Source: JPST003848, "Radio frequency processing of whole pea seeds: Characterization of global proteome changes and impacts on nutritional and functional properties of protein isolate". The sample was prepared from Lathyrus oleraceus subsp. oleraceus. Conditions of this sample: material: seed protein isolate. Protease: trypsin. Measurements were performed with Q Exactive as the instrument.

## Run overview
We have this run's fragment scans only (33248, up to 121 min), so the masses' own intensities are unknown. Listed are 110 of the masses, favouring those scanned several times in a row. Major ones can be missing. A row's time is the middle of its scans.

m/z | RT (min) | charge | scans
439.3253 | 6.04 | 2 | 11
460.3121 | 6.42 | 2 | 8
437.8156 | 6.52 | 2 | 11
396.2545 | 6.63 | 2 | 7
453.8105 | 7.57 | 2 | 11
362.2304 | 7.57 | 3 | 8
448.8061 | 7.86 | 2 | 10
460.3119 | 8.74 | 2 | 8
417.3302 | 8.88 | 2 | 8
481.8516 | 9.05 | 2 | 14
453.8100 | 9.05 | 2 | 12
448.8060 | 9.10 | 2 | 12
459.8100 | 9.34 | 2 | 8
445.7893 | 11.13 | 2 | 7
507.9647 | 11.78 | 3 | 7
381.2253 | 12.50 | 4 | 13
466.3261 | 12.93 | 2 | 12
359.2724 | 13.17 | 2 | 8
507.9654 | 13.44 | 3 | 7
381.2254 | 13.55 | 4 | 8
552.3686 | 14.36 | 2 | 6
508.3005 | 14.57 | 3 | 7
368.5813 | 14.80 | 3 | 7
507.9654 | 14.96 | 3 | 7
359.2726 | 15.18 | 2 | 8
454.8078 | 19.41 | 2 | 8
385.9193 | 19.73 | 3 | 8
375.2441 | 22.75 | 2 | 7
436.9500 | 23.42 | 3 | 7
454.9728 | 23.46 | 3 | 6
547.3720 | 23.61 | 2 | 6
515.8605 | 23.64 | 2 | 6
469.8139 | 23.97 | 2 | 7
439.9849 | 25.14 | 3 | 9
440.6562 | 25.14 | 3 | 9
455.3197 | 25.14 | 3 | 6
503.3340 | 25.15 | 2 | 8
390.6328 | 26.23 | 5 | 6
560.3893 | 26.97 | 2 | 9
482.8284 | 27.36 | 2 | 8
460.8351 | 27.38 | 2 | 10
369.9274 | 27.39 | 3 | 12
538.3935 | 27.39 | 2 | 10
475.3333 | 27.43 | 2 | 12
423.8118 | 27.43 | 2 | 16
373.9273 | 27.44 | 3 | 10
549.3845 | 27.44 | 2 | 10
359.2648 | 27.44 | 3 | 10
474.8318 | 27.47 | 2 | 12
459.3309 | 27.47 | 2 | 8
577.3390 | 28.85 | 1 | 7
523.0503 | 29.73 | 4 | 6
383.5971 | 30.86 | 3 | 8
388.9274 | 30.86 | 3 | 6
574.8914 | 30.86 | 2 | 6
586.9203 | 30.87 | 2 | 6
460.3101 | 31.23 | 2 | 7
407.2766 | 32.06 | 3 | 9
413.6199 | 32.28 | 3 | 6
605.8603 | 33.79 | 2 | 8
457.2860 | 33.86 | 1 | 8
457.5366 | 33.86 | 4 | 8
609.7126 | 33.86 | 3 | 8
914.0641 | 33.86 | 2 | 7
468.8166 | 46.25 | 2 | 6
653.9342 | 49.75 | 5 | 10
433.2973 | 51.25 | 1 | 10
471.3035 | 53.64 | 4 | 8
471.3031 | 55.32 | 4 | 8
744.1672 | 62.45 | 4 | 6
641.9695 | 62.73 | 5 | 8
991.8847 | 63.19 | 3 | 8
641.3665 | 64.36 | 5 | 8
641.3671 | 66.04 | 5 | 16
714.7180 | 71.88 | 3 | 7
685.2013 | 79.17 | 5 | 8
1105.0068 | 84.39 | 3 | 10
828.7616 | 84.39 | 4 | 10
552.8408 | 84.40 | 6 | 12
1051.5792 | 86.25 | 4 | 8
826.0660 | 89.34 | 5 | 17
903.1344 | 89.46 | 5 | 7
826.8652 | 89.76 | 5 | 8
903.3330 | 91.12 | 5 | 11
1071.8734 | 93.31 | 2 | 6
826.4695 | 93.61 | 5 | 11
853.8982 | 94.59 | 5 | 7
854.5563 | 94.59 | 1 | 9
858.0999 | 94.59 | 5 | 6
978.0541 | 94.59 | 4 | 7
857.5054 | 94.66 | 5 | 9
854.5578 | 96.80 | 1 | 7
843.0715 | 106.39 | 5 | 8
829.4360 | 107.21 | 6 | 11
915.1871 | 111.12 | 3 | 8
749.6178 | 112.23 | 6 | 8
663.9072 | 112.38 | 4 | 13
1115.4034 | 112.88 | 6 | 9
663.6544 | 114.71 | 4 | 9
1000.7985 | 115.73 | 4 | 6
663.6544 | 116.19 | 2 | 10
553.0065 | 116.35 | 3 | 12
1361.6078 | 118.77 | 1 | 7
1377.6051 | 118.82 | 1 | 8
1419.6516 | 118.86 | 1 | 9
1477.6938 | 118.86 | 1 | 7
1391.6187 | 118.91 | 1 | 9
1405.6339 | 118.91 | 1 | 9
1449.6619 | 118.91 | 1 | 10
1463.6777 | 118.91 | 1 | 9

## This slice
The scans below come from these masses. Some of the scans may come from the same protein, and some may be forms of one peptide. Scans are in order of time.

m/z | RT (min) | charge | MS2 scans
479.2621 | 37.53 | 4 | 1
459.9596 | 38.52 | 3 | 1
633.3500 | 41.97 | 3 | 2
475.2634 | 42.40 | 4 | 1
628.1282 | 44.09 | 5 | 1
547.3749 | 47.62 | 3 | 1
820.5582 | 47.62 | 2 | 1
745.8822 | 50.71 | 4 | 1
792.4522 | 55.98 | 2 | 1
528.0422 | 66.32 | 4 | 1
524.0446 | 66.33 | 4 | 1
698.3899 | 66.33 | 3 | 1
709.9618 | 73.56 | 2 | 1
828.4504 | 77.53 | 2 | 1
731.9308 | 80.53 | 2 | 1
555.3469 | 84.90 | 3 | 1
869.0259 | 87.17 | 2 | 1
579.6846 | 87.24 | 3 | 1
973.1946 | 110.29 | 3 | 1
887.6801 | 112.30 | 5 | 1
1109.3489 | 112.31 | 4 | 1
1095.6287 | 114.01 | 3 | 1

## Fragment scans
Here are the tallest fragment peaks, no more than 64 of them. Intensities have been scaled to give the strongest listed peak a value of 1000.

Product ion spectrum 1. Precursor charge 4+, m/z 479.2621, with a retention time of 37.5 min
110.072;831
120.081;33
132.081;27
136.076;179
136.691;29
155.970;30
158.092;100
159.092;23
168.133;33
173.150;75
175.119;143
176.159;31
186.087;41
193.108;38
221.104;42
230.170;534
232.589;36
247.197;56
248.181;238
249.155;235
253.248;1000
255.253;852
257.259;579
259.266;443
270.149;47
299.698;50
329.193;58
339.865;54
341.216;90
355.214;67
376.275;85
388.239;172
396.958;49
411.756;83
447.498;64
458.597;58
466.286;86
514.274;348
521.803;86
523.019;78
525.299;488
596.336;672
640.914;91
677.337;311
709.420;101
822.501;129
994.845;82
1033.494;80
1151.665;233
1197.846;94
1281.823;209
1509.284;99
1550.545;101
Possible peptides: {"[TMT6plex]-TGHALLHTLYGQAM[Oxidation]R": 0.90}
From: Succinate dehydrogenase [ubiquinone] flavoprotein subunit, mitochondrial (KIW84_024632, A0A9D4YG42)
Explained peaks:
immonium H	110.072
immonium Y	136.076
y1-NH3	158.092
y1	175.119
whole tag	230.170
y3-CH4SO	329.193
b5(2+)	355.214
b2	388.239
b6(2+)	411.756
y5-CH4SO	514.274
b8-H2O(2+)	521.803
b3	525.299
b4	596.336
y6-CH4SO	677.337
b5	709.420
b6	822.501

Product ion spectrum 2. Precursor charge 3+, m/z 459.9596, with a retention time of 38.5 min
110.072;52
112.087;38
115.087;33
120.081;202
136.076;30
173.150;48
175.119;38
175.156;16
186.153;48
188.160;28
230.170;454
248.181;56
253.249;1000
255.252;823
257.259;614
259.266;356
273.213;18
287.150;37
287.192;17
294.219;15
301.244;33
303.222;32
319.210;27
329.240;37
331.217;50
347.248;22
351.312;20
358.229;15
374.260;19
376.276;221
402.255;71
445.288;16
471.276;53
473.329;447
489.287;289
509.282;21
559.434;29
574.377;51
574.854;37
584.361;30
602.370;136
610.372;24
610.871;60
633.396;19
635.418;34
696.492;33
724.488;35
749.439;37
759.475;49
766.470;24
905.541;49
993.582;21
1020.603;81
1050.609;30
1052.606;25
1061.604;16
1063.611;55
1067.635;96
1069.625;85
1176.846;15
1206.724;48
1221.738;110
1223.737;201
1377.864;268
Possible peptides: {"[TMT6plex]-TASIFRPK[TMT6plex]": 0.99}
From: Serine hydroxymethyltransferase (KIW84_015154, A0A9D5H0J0)
Explained peaks:
immonium R-NH3	112.087
immonium F	120.081
whole tag	230.170
a1	303.222
b1	331.217
a2	374.260
y1	376.276
b2	402.255
b3-H2O	471.276
y2	473.329
b3	489.287
a4	574.377
b4-H2O	584.361
b4	602.370
b5	749.439
y4-NH3	759.475
b6	905.541
prec	1377.864

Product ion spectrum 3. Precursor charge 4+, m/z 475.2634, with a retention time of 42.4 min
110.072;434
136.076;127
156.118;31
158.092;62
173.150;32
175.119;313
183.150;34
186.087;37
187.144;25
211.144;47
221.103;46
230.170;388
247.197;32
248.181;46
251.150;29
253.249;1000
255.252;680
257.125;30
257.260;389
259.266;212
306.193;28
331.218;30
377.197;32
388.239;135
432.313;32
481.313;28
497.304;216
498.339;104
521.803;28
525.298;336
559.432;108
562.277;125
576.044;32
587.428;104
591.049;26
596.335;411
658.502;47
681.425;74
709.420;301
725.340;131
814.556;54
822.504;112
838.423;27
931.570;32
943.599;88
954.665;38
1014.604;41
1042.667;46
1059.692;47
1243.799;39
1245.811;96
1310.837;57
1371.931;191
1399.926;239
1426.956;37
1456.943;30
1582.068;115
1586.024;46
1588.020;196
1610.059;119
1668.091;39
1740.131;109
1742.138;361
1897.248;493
Against scan 1, this peptide measures about 15.99 Da lighter. Shared peaks include that scan's b2, b3, b4, b5, b6 and y1.
Possible peptides: {"[TMT6plex]-TGHALLHTLYGQAMR": 0.99}
From: Succinate dehydrogenase [ubiquinone] flavoprotein subunit, mitochondrial (KIW84_024632, A0A9D4YG42)
Explained peaks:
immonium H	110.072
immonium Y	136.076
y1-NH3	158.092
y1	175.119
whole tag	230.170
int(GQA)	257.125
b1	331.218
y3	377.197
b2	388.239
a3	497.304
b8-H2O(2+)	521.803
b3	525.298
y5	562.277
b4	596.335
a5	681.425
b5	709.420
y6	725.340
b6	822.504
y7	838.423
Probably mixed in: [TMT6plex]-K[TMT6plex]VQEVK[TMT6plex]PLIR [z=4] - y4 498.339, b3 814.556, b4 943.599, y6 954.665, b5 1042.667, y9 1310.837, b6 1399.926, b8 1610.059

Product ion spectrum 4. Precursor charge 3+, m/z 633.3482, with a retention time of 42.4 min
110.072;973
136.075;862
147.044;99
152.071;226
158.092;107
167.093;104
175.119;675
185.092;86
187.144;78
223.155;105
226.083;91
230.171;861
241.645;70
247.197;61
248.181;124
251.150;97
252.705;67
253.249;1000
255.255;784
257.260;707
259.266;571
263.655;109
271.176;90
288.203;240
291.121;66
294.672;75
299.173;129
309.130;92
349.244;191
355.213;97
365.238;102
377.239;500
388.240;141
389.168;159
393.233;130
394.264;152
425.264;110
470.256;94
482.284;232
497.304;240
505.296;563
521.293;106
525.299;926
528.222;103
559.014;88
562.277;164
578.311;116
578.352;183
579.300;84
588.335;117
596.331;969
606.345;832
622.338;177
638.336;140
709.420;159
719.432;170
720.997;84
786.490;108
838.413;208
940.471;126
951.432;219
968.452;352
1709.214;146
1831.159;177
The same neutral mass as scan 3, at another charge and at about the same time. Shared peaks include scan 3's b2, b3, b4, b5, y1 and y5.
Possible peptides: {"[TMT6plex]-TGHALLHTLYGQAMR": 0.99}
From: Succinate dehydrogenase [ubiquinone] flavoprotein subunit, mitochondrial (KIW84_024632, A0A9D4YG42)
Explained peaks:
immonium H	110.072
immonium Y	136.075
y1-NH3	158.092
y1	175.119
whole tag	230.171
b5(2+)	355.213
b2	388.240
a3	497.304
b3	525.299
y5	562.277
b9-H2O(2+)	578.352
b4	596.331
b5	709.420

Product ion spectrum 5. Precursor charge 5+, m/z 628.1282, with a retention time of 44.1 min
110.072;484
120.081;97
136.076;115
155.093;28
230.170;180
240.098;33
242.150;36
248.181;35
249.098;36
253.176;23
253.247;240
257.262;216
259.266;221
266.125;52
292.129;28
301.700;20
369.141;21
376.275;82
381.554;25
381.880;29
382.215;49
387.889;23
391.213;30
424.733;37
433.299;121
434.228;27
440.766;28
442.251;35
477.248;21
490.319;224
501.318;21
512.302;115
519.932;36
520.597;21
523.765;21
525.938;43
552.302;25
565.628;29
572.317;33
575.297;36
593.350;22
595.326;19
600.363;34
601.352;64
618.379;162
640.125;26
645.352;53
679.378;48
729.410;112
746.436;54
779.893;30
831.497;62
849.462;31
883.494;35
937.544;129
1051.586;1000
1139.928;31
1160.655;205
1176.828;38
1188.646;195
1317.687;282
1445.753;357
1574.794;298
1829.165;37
Possible peptides: {"[TMT6plex]-RFYLAGNHEQEFLQYQHQQGGK[TMT6plex]": 0.99}
From: Legumin A (LEGA, P02857)
Explained peaks:
immonium H	110.072
immonium F	120.081
immonium Y	136.076
whole tag	230.170
int(LQ)	242.150
int(QH)	266.125
int(QY)	292.129
y1	376.275
y2	433.299
b5(2+)	440.766
y6(2+)	442.251
y3	490.319
y4-H2O	600.363
y4-NH3	601.352
y4	618.379
b3-NH3	679.378
y5-NH3	729.410
y5	746.436
y6	883.494
b6	937.544
b7	1051.586
a8	1160.655
b8	1188.646
b9	1317.687
b10	1445.753
b11	1574.794

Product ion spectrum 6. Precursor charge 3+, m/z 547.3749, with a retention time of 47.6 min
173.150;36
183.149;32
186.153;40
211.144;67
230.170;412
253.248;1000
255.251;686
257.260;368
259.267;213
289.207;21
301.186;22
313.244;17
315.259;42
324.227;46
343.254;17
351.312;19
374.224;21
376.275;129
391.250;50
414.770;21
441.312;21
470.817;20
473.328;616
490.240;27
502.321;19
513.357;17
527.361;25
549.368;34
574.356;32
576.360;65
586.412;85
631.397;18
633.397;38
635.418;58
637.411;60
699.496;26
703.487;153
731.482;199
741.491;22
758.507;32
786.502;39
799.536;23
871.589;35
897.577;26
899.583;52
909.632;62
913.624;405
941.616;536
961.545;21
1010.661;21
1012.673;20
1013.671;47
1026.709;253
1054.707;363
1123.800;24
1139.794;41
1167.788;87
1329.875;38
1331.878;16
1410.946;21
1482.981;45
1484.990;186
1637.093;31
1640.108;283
Possible peptides: {"[TMT6plex]-SGK[TMT6plex]PLIIPK[TMT6plex]": 0.99}
From: soluble epoxide hydrolase (KIW84_030575, A0A9D4XSR8)
Explained peaks:
whole tag	230.170
a1	289.207
int(PLI)	324.227
b2	374.224
y1	376.275
b4(2+)	414.770
y2	473.328
y3	586.412
y4	699.496
a3	703.487
b3	731.482
y6	909.632
a5	913.624
b5	941.616
a6	1026.709
b6	1054.707
a7	1139.794
b7	1167.788
prec	1640.108

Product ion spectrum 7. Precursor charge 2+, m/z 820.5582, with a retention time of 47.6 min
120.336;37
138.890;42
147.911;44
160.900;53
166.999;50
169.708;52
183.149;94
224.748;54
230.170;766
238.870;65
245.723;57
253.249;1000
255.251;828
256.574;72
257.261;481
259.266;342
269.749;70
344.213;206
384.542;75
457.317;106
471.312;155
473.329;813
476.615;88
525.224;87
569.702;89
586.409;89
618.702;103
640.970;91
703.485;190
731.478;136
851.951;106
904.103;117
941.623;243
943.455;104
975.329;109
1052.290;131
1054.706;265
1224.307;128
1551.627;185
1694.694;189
Same neutral mass as scan 6, at another charge and at about the same time. The peaks in common include that scan's b3, b5, b6, y2 and y3.
Possible peptides: {"[TMT6plex]-SGK[TMT6plex]PLIIPK[TMT6plex]": 0.95}
From: soluble epoxide hydrolase (KIW84_030575, A0A9D4XSR8)
Explained peaks:
whole tag	230.170
b5(2+)	471.312
y2	473.329
y3	586.409
a3	703.485
b3	731.478
b5	941.623
b6	1054.706

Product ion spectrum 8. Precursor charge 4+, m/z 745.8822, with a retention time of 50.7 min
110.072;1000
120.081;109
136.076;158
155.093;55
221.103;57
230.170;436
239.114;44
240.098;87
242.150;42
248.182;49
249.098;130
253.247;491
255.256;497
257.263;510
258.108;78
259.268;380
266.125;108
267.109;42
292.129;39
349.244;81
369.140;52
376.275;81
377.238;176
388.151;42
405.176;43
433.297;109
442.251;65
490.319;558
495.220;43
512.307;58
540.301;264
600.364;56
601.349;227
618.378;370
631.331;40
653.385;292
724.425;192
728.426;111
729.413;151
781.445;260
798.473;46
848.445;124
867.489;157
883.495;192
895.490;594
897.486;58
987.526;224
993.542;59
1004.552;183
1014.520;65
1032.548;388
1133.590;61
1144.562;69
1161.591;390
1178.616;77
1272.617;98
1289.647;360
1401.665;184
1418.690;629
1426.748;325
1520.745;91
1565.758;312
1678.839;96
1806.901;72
Against scan 5, the neutral mass is about 156.10 Da lighter. Shared peaks include scan 5's y1, y2, y3, y4, y6 and y6(2+). Shifted by that mass: scan 5's b6 to 781.445 (b5 here), b7 to 895.490 (b6 here), b8 to 1032.548 (b7 here), b9 to 1161.591 (b8 here), b10 to 1289.647 (b9 here).
Possible peptides: {"[TMT6plex]-FYLAGNHEQEFLQYQHQQGGK[TMT6plex]": 0.99}
From: Legumin A (LEGA, P02857)
Explained peaks:
immonium H	110.072
immonium F	120.081
immonium Y	136.076
whole tag	230.170
int(HE-CO)	239.114
int(EQ-H2O)	240.098
int(LQ)	242.150
int(HE-H2O)	249.098
int(EQ)	258.108
int(QH)	266.125
int(HE)	267.109
int(QY)	292.129
a1	349.244
y1	376.275
b1	377.238
int(QEF)	405.176
y2	433.297
y6(2+)	442.251
y3	490.319
a2	512.307
b2	540.301
y4-H2O	600.364
y4-NH3	601.349
y4	618.378
b3	653.385
b4	724.425
y5-NH3	729.413
b5	781.445
a6	867.489
y6	883.495
b6	895.490
a7	1004.552
b7	1032.548
a8	1133.590
b8-NH3	1144.562
b8	1161.591
b9-NH3	1272.617
b9	1289.647
b10-NH3	1401.665
b10	1418.690
b11	1565.758
b12	1678.839
b13	1806.901

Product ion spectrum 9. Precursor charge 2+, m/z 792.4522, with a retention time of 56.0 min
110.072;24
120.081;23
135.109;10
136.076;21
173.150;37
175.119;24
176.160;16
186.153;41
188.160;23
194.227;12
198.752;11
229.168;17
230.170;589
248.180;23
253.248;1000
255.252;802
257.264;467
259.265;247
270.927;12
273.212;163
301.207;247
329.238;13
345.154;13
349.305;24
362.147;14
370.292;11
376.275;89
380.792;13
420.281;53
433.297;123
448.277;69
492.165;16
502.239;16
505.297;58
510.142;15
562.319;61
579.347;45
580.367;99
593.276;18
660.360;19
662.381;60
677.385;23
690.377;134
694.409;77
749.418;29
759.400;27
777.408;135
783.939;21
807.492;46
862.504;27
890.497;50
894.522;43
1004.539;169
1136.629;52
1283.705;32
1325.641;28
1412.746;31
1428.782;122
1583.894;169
Possible peptides: {"[TMT6plex]-AFGGQSLNFGK[TMT6plex]": 0.99}
From: Succinate dehydrogenase [ubiquinone] flavoprotein subunit, mitochondrial (KIW84_024632, A0A9D4YG42)
Explained peaks:
immonium F	120.081
whole tag	230.170
a1	273.212
b1	301.207
y1	376.275
a2	420.281
y2	433.297
b2	448.277
b3	505.297
b4	562.319
y3	580.367
a5	662.381
y4-NH3	677.385
b5	690.377
y4	694.409
a6	749.418
b6-H2O	759.400
b6	777.408
prec-NH3(2+)	783.939
y5	807.492
a7	862.504
b7	890.497
y6	894.522
b8	1004.539
y9	1136.629
y10	1283.705
prec	1583.894

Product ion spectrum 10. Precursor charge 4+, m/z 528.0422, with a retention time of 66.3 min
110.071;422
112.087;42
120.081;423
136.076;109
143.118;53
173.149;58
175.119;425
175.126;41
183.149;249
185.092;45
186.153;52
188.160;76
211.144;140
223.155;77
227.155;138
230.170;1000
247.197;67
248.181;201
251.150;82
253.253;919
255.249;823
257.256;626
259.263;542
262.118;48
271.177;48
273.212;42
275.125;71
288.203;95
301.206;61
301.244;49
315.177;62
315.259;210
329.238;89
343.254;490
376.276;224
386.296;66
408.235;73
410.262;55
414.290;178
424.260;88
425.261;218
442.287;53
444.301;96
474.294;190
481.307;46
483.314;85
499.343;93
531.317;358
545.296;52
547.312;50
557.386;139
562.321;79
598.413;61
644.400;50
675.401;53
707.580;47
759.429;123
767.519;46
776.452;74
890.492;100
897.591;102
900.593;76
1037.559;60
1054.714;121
Possible peptides: {"[TMT6plex]-LMGLDSP[Oxidation]LFNTLHHIR": 0.90, "[TMT6plex]-LM[Oxidation]GLDSPLFNTLHHIR": 0.05}
The site of the modification is ambiguous.
From: SHSP domain-containing protein (KIW84_051231, A0A9D4WJP8)
Explained peaks (top candidate):
immonium H	110.071
immonium R-NH3	112.087
immonium F	120.081
y1	175.119
whole tag	230.170
y2-NH3	271.177
y2	288.203
a1	315.259
b1	343.254
y3-NH3	408.235
y3	425.261
b2	474.294
b3	531.317
y4-NH3	545.296
y4	562.321
b4	644.400
y5	675.401
b5	759.429
y6	776.452
y7	890.492
y8	1037.559

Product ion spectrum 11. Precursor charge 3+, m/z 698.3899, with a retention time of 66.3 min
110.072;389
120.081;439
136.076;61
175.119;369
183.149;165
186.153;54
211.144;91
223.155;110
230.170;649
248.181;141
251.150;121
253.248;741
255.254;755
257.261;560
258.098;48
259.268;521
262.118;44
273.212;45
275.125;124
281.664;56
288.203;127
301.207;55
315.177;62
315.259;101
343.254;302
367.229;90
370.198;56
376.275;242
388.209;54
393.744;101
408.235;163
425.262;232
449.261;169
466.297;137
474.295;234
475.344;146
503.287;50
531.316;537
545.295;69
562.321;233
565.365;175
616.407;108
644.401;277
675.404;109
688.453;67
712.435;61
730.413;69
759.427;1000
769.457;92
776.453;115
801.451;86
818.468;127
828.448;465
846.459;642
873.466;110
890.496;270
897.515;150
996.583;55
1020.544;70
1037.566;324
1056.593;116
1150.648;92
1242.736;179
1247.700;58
Compared with scan 10, this peptide measures about 15.99 Da lighter. The peaks in common include scan 10's y1, y2, y3, y4, y5, y6, y7 and y8.
Possible peptides: {"[TMT6plex]-LMGLDSPLFNTLHHIR": 0.99}
From: SHSP domain-containing protein (KIW84_051231, A0A9D4WJP8)
Explained peaks:
immonium H	110.072
immonium F	120.081
y1	175.119
int(PL-CO)	183.149
int(PL)	211.144
int(LH-CO)	223.155
whole tag	230.170
int(LH)	251.150
int(FN)	262.118
int(HH)	275.125
y4(2+)	281.664
y2	288.203
a1	315.259
b1	343.254
int(LHH)	388.209
y3-NH3	408.235
y3	425.262
b2	474.295
b3	531.316
y4-NH3	545.295
y4	562.321
a4	616.407
b4	644.401
y5	675.404
b5	759.427
y6	776.453
a6	818.468
b6-H2O	828.448
b6	846.459
y7-NH3	873.466
y7	890.496
y8-NH3	1020.544
y8	1037.566
b8	1056.593
y9	1150.648
y10	1247.700

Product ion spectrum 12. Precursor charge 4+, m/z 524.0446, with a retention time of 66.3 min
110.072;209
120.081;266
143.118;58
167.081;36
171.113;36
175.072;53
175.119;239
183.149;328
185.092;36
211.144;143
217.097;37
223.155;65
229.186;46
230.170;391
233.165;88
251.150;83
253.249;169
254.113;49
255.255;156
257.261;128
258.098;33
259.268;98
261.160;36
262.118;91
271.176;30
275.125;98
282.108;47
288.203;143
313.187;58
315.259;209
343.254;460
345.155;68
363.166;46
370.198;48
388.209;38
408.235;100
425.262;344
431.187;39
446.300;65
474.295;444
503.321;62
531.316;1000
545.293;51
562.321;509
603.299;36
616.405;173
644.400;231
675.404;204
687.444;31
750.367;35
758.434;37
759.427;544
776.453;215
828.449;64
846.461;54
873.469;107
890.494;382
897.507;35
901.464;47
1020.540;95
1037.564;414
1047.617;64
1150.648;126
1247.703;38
Same neutral mass as scan 11, at another charge and at about the same time. Recurring here: that scan's y3, y4, y5, y6, y7, y8, y9 and y10.
Possible peptides: {"[TMT6plex]-LMGLDSPLFNTLHHIR": 0.99}
From: SHSP domain-containing protein (KIW84_051231, A0A9D4WJP8)
Explained peaks:
immonium H	110.072
immonium F	120.081
int(GL-CO)	143.118
int(SP-H2O)	167.081
int(GL)	171.113
y1	175.119
int(PL-CO)	183.149
int(SP)	185.092
int(PL)	211.144
int(LH-CO)	223.155
whole tag	230.170
int(LF-CO)	233.165
int(LH)	251.150
int(LF)	261.160
int(FN)	262.118
y2-NH3	271.176
int(HH)	275.125
y2	288.203
a1	315.259
b1	343.254
int(FNT-H2O)	345.155
int(FNT)	363.166
int(LHH)	388.209
y3-NH3	408.235
y3	425.262
a2	446.300
b2	474.295
a3	503.321
b3	531.316
y4-NH3	545.293
y4	562.321
a4	616.405
b4	644.400
y5	675.404
b5	759.427
y6	776.453
b6-H2O	828.449
b6	846.461
y7-NH3	873.469
y7	890.494
y8-NH3	1020.540
y8	1037.564
y9	1150.648
y10	1247.703

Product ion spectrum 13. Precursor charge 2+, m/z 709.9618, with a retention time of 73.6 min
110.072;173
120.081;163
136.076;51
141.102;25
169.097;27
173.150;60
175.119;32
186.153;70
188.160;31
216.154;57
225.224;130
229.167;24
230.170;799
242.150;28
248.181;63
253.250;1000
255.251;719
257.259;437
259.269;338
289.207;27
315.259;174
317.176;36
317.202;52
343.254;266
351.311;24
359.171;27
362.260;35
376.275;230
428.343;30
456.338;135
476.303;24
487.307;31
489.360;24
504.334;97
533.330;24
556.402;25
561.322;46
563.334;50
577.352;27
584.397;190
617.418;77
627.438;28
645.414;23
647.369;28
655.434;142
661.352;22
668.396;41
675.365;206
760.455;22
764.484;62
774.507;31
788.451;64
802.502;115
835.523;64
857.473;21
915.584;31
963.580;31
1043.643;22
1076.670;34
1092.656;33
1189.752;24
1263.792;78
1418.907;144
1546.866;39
Possible peptides: {"[TMT6plex]-LLQAFLQK[TMT6plex]": 0.99}
From: Importin N-terminal domain-containing protein (KIW84_045479, A0A9D4XN97)
Explained peaks:
immonium F	120.081
whole tag	230.170
a1	315.259
b1	343.254
y1	376.275
a2	428.343
b2	456.338
y2-NH3	487.307
y2	504.334
a3	556.402
b3	584.397
y3	617.418
a4	627.438
b4	655.434
y4	764.484
a5	774.507
b5	802.502
y5	835.523
b6	915.584
y6	963.580
b7	1043.643
y7	1076.670
prec	1418.907

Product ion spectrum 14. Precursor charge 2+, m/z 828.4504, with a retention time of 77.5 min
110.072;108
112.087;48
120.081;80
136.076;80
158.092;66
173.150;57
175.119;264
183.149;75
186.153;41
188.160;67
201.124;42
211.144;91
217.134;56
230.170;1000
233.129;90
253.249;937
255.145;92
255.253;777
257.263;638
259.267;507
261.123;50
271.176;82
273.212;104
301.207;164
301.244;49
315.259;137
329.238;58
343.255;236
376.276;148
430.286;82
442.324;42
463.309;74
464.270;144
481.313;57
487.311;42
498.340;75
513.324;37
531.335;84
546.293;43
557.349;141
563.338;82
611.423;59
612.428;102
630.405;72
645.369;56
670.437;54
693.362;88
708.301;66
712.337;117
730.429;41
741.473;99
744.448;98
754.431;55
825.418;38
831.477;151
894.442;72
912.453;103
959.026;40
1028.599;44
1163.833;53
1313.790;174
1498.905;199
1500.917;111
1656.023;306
Possible peptides: {"[+229.1629]-AYVC[+45.9877]LSVPYLPR": 0.90}
From: soluble epoxide hydrolase (KIW84_030575, A0A9D4XSR8)
Explained peaks:
immonium R-NH3	112.087
immonium Y	136.076
y1-NH3	158.092
y1	175.119
whole tag	230.170
y2-NH3	255.145
a1	273.212
b1	301.207
b2	464.270
b3	563.338
y5	645.369
b4	712.337
b5	825.418
y7	831.477
b6-H2O	894.442
b6	912.453

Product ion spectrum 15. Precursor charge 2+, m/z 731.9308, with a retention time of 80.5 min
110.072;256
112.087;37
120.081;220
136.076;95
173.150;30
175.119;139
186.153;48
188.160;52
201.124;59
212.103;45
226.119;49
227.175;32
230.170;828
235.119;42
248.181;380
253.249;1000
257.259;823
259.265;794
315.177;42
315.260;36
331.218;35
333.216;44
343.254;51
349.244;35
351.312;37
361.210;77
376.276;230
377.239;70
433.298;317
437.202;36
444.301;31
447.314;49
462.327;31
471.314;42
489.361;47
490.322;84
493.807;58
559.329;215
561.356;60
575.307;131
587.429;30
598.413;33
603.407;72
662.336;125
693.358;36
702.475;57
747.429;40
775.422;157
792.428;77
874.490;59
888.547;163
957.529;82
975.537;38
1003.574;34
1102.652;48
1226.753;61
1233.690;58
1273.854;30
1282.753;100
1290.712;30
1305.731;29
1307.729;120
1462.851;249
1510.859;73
Possible peptides: {"[TMT6plex]-MVDSIVTLLSR": 0.90}
From: Importin N-terminal domain-containing protein (KIW84_045479, A0A9D4XN97)
Explained peaks:
immonium R-NH3	112.087
y1	175.119
whole tag	230.170
a1	333.216
b1	361.210
b3	575.307
b4	662.336
a5	747.429
b5	775.422
b6	874.490
y8	888.547
b7-H2O	957.529
b7	975.537
y9	1003.574
y10	1102.652
prec	1462.851

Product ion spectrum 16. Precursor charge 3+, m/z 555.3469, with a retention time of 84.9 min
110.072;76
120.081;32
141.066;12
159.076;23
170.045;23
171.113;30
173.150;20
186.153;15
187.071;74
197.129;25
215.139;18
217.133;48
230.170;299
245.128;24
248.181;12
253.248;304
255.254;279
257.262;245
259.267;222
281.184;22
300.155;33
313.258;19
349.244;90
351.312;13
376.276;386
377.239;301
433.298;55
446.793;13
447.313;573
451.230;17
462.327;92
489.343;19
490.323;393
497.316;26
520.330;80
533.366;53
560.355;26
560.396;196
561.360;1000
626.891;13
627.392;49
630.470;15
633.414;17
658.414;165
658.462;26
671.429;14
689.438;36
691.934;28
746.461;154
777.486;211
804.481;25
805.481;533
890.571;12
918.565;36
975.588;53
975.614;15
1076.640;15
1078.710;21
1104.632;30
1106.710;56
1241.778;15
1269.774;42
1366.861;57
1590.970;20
Possible peptides: {"[TMT6plex]-FIAPFLGELAK[TMT6plex]": 0.99}
From: Thioredoxin h (trxh, Q9AR82)
Explained peaks:
immonium F	120.081
int(GE-CO)	159.076
int(LG)	171.113
int(GE)	187.071
int(PF-CO)	217.133
whole tag	230.170
int(PF)	245.128
int(LGE)	300.155
a1	349.244
y1	376.276
b1	377.239
y2	447.313
a2	462.327
b2	490.323
a3	533.366
y3	560.396
b3	561.360
b4	658.414
y4-H2O	671.429
y4	689.438
y5	746.461
a5	777.486
b5	805.481
a6	890.571
b6	918.565
b7	975.588
a8	1076.640
b8	1104.632
y10-H2O	1269.774

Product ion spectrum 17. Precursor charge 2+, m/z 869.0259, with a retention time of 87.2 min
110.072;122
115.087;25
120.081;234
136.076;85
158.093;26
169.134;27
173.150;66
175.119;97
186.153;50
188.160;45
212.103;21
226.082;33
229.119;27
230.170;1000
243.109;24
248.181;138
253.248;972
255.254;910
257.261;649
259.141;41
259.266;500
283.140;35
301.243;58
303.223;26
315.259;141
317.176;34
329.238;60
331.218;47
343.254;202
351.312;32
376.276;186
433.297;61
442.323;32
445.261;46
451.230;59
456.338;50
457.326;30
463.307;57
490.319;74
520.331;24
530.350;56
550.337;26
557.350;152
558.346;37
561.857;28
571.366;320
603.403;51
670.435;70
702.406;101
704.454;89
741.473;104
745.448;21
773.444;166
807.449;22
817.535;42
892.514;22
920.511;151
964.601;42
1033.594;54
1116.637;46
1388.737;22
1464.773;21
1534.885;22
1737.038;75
Possible peptides: {"[TMT6plex]-ILDMAFITLNK[TMT6plex]": 0.99}
From: Serine hydroxymethyltransferase (KIW84_015154, A0A9D5H0J0)
Explained peaks:
immonium F	120.081
whole tag	230.170
a1	315.259
b1	343.254
y1	376.276
b2	456.338
y2	490.319
b3	571.366
y3	603.403
b4	702.406
y4	704.454
a5	745.448
b5	773.444
y5	817.535
a6	892.514
b6	920.511
y6	964.601
b7	1033.594
b8-H2O	1116.637
prec	1737.038

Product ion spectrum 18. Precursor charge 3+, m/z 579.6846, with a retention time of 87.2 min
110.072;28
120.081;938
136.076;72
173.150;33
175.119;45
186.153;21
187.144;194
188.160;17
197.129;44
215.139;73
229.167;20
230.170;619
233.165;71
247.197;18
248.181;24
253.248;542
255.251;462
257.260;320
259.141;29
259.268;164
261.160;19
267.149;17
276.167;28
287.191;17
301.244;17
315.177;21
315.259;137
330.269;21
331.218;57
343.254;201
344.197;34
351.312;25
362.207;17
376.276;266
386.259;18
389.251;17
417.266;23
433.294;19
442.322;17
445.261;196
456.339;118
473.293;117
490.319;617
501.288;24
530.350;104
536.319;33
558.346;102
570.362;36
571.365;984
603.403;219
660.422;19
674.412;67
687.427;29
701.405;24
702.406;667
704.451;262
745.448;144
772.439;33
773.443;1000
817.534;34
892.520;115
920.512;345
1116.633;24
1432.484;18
Same neutral mass as scan 17, at another charge and at about the same time. Recurring here: that scan's b4, b5, b6, y1, y2, y3, y4 and y5.
Possible peptides: {"[TMT6plex]-ILDMAFITLNK[TMT6plex]": 0.99}
From: Serine hydroxymethyltransferase (KIW84_015154, A0A9D5H0J0)
Explained peaks:
immonium F	120.081
int(IT-CO)	187.144
int(IT-H2O)	197.129
int(IT)	215.139
whole tag	230.170
int(FI-CO)	233.165
int(FI)	261.160
a1	315.259
b1	343.254
int(FIT-H2O)	344.197
int(FIT)	362.207
y1	376.276
b2	456.339
y2-NH3	473.293
y2	490.319
b3	571.365
y3	603.403
a4	674.412
y4-NH3	687.427
b4	702.406
y4	704.451
a5	745.448
b5	773.443
y5	817.534
a6	892.520
b6	920.512
b8-H2O	1116.633

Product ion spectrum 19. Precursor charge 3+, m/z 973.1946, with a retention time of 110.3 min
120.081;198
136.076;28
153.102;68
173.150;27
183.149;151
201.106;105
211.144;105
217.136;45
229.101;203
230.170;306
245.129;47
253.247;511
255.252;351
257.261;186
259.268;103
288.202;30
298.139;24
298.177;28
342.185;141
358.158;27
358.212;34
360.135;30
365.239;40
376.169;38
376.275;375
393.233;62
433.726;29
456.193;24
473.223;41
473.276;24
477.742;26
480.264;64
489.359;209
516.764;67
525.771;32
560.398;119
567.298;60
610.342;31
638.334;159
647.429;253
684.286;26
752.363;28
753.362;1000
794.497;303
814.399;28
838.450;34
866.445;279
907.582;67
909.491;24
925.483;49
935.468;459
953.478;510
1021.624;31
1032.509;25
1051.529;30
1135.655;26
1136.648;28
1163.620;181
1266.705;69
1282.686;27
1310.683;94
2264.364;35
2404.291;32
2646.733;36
Possible peptides: {"[TMT6plex]-YSSADISPIFPMLMNNLFSALK[TMT6plex]": 0.99}
From: Importin N-terminal domain-containing protein (KIW84_045479, A0A9D4XN97)
Explained peaks:
immonium F	120.081
immonium Y	136.076
int(PI-CO)	183.149
int(PM-CO)	201.106
int(PI)	211.144
int(PM)	229.101
whole tag	230.170
int(FP)	245.129
int(ISP)	298.177
int(PML)	342.185
int(PIF)	358.212
int(MNN)	360.135
a1	365.239
int(FPM)	376.169
y1	376.275
b1	393.233
int(PMLM)	473.223
b2	480.264
y2	489.359
y3	560.398
b3	567.298
a4	610.342
b4	638.334
y4	647.429
b5	753.362
y5	794.497
a6	838.450
b6	866.445
y6	907.582
a7	925.483
b7-H2O	935.468
b7	953.478
y7	1021.624
b9	1163.620
y9	1266.705
a10	1282.686
b10	1310.683

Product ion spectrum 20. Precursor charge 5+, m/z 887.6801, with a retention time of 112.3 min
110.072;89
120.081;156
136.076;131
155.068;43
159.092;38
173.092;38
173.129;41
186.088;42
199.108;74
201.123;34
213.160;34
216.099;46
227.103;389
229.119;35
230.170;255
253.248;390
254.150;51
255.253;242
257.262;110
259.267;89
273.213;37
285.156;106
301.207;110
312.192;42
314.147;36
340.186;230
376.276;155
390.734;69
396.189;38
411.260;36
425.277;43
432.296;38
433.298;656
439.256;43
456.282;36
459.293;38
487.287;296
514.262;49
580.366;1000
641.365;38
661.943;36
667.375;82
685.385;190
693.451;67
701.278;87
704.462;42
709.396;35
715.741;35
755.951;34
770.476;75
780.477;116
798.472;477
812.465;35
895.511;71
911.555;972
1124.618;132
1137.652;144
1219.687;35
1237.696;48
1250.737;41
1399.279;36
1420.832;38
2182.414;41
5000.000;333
Possible peptides: {"[TMT6plex]-AWPTLLPELVASLQNASQANDYTSINGILGTADSIFGK[TMT6plex]": 0.90}
From: Importin N-terminal domain-containing protein (KIW84_045479, A0A9D4XN97)
Explained peaks:
immonium F	120.081
immonium Y	136.076
immonium W	159.092
int(TA)	173.092
int(SL-CO)	173.129
int(NA)	186.088
int(PT)	199.108
int(SL)	201.123
int(LV)	213.160
int(SQ)	216.099
int(PE)	227.103
whole tag	230.170
a1	273.213
int(ING)	285.156
b1	301.207
int(PTL)	312.192
int(QNA)	314.147
int(LPE)	340.186
y1	376.276
int(PTLL)	425.277
y2	433.298
y6-H2O(2+)	439.256
a2	459.293
b2	487.287
y3	580.366
b4-H2O	667.375
b4	685.385
y4	693.451
a5	770.476
y5	780.477
b5	798.472
y6	895.511
b6	911.555
y9	1124.618
b8	1137.652
y10-H2O	1219.687
y10	1237.696
b9	1250.737
b11	1420.832

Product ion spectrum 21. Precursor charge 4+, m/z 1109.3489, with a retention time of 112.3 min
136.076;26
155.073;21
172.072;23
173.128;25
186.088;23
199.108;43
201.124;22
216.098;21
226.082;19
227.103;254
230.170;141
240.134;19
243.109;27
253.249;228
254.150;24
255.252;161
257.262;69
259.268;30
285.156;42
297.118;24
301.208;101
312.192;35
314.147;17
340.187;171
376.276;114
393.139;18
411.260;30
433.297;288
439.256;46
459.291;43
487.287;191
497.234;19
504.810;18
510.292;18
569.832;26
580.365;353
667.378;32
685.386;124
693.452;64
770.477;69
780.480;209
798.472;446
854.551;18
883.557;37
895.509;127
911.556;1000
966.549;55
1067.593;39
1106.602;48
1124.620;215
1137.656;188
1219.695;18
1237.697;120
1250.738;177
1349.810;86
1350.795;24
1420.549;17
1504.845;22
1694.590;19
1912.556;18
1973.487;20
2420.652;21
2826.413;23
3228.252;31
Same neutral mass as scan 20, in a different charge state and at about the same time. The peaks in common include that scan's y1, y2, y3, y4, y5, y6, y9 and y10.
Possible peptides: {"[TMT6plex]-AWPTLLPELVASLQNASQANDYTSINGILGTADSIFGK[TMT6plex]": 0.99}
From: Importin N-terminal domain-containing protein (KIW84_045479, A0A9D4XN97)
Explained peaks:
immonium Y	136.076
int(NG)	172.072
int(SL-CO)	173.128
int(NA)	186.088
int(PT)	199.108
int(SL)	201.124
int(SQ)	216.098
int(PE)	227.103
whole tag	230.170
int(QN)	243.109
int(ING)	285.156
b1	301.208
int(PTL)	312.192
int(QNA)	314.147
int(LPE)	340.187
y1	376.276
int(NDY)	393.139
y2	433.297
y6-H2O(2+)	439.256
a2	459.291
b2	487.287
int(PELVA)	510.292
y3	580.365
b4-H2O	667.378
b4	685.386
y4	693.452
a5	770.477
y5	780.480
b5	798.472
a6	883.557
y6	895.509
b6	911.556
y7	966.549
y8	1067.593
y9-H2O	1106.602
y9	1124.620
b8	1137.656
y10-H2O	1219.695
y10	1237.697
b9	1250.738
b10	1349.810
y11	1350.795

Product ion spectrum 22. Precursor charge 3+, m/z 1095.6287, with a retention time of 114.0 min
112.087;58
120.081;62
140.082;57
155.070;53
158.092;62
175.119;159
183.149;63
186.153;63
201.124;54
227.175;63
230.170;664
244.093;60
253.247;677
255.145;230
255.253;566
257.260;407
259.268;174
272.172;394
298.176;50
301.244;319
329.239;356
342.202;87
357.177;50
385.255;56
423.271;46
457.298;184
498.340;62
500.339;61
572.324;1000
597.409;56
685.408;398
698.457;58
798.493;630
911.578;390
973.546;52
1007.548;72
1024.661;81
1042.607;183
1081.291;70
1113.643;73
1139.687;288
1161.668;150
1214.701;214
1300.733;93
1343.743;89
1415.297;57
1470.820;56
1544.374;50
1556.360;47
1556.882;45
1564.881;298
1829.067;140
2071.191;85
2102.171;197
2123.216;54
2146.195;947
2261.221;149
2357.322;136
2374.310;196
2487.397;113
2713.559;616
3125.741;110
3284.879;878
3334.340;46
Possible peptides: {"[TMT6plex]-DVQLLLESLK[TMT6plex]DHDADK[TMT6plex]LVVQYR": 0.55}
From: Lipase (KIW84_020883, A0A9D4YBX9), if the peptide is right
Explained peaks:
immonium R-NH3	112.087
y1-NH3	158.092
y1	175.119
whole tag	230.170
b3	572.324
b4	685.408
b5	798.493
b6	911.578
y18(2+)	1300.733
y16	2374.310
y17	2487.397
y19	2713.559
prec	3284.879

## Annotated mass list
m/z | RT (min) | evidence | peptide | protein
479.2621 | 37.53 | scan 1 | [TMT6plex]-TGHALLHTLYGQAM[Oxidation]R | Succinate dehydrogenase [ubiquinone] flavoprotein subunit, mitochondrial (A0A9D4YG42)
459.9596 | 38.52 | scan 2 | [TMT6plex]-TASIFRPK[TMT6plex] | Serine hydroxymethyltransferase (A0A9D5H0J0)
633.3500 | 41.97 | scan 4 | [TMT6plex]-TGHALLHTLYGQAMR | Succinate dehydrogenase [ubiquinone] flavoprotein subunit, mitochondrial (A0A9D4YG42)
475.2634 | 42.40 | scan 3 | [TMT6plex]-TGHALLHTLYGQAMR | Succinate dehydrogenase [ubiquinone] flavoprotein subunit, mitochondrial (A0A9D4YG42)
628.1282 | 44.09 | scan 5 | [TMT6plex]-RFYLAGNHEQEFLQYQHQQGGK[TMT6plex] | LEGA
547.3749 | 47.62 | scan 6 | [TMT6plex]-SGK[TMT6plex]PLIIPK[TMT6plex] | soluble epoxide hydrolase (A0A9D4XSR8)
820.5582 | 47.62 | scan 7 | [TMT6plex]-SGK[TMT6plex]PLIIPK[TMT6plex] | soluble epoxide hydrolase (A0A9D4XSR8)
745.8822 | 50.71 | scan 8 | [TMT6plex]-FYLAGNHEQEFLQYQHQQGGK[TMT6plex] | LEGA
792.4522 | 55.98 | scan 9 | [TMT6plex]-AFGGQSLNFGK[TMT6plex] | Succinate dehydrogenase [ubiquinone] flavoprotein subunit, mitochondrial (A0A9D4YG42)
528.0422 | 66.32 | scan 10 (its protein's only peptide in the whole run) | [TMT6plex]-LMGLDSP[Oxidation]LFNTLHHIR (site uncertain) | SHSP domain-containing protein (A0A9D4WJP8) (rests on one peptide)
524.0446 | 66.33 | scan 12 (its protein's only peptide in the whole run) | [TMT6plex]-LMGLDSPLFNTLHHIR | SHSP domain-containing protein (A0A9D4WJP8) (rests on one peptide)
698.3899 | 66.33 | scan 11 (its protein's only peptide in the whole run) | [TMT6plex]-LMGLDSPLFNTLHHIR | SHSP domain-containing protein (A0A9D4WJP8) (rests on one peptide)
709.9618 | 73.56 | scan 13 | [TMT6plex]-LLQAFLQK[TMT6plex] | Importin N-terminal domain-containing protein (A0A9D4XN97)
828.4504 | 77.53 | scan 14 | [+229.1629]-AYVC[+45.9877]LSVPYLPR | soluble epoxide hydrolase (A0A9D4XSR8)
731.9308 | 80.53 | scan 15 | [TMT6plex]-MVDSIVTLLSR | Importin N-terminal domain-containing protein (A0A9D4XN97)
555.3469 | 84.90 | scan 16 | [TMT6plex]-FIAPFLGELAK[TMT6plex] | trxh
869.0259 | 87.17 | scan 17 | [TMT6plex]-ILDMAFITLNK[TMT6plex] | Serine hydroxymethyltransferase (A0A9D5H0J0)
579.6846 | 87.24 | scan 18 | [TMT6plex]-ILDMAFITLNK[TMT6plex] | Serine hydroxymethyltransferase (A0A9D5H0J0)
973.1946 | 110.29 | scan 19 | [TMT6plex]-YSSADISPIFPMLMNNLFSALK[TMT6plex] | Importin N-terminal domain-containing protein (A0A9D4XN97)
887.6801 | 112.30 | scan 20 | [TMT6plex]-AWPTLLPELVASLQNASQANDYTSINGILGTADSIFGK[TMT6plex] | Importin N-terminal domain-containing protein (A0A9D4XN97)
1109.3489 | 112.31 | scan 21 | [TMT6plex]-AWPTLLPELVASLQNASQANDYTSINGILGTADSIFGK[TMT6plex] | Importin N-terminal domain-containing protein (A0A9D4XN97)
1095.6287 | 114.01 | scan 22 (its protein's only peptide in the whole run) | [TMT6plex]-DVQLLLESLK[TMT6plex]DHDADK[TMT6plex]LVVQYR (uncertain) | Lipase (A0A9D4YBX9), if the peptide is right (rests on one peptide)

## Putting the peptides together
- Scans 1, 3, 4 and 9: 2 peptides of Succinate dehydrogenase [ubiquinone] flavoprotein subunit, mitochondrial (KIW84_024632, A0A9D4YG42). These scans cover residues 154-164 and 178-192 of its 628 residues.
- Scans 2, 17 and 18: 2 peptides of Serine hydroxymethyltransferase (KIW84_015154, A0A9D5H0J0). These scans cover residues 235-242 and 413-423 of its 518 residues.
- Scans 5 and 8: 2 peptides of Legumin A (LEGA, P02857). These scans cover residues 180-201 of its 517 residues.
- Scans 6, 7 and 14: 2 peptides of soluble epoxide hydrolase (KIW84_030575, A0A9D4XSR8). These scans cover residues 121-132 and 181-189 of its 318 residues.
- Scans 13, 15, 19, 20 and 21: 4 peptides of Importin N-terminal domain-containing protein (KIW84_045479, A0A9D4XN97). These scans cover residues 124-161, 544-565, 709-716 and 868-878 of its 970 residues.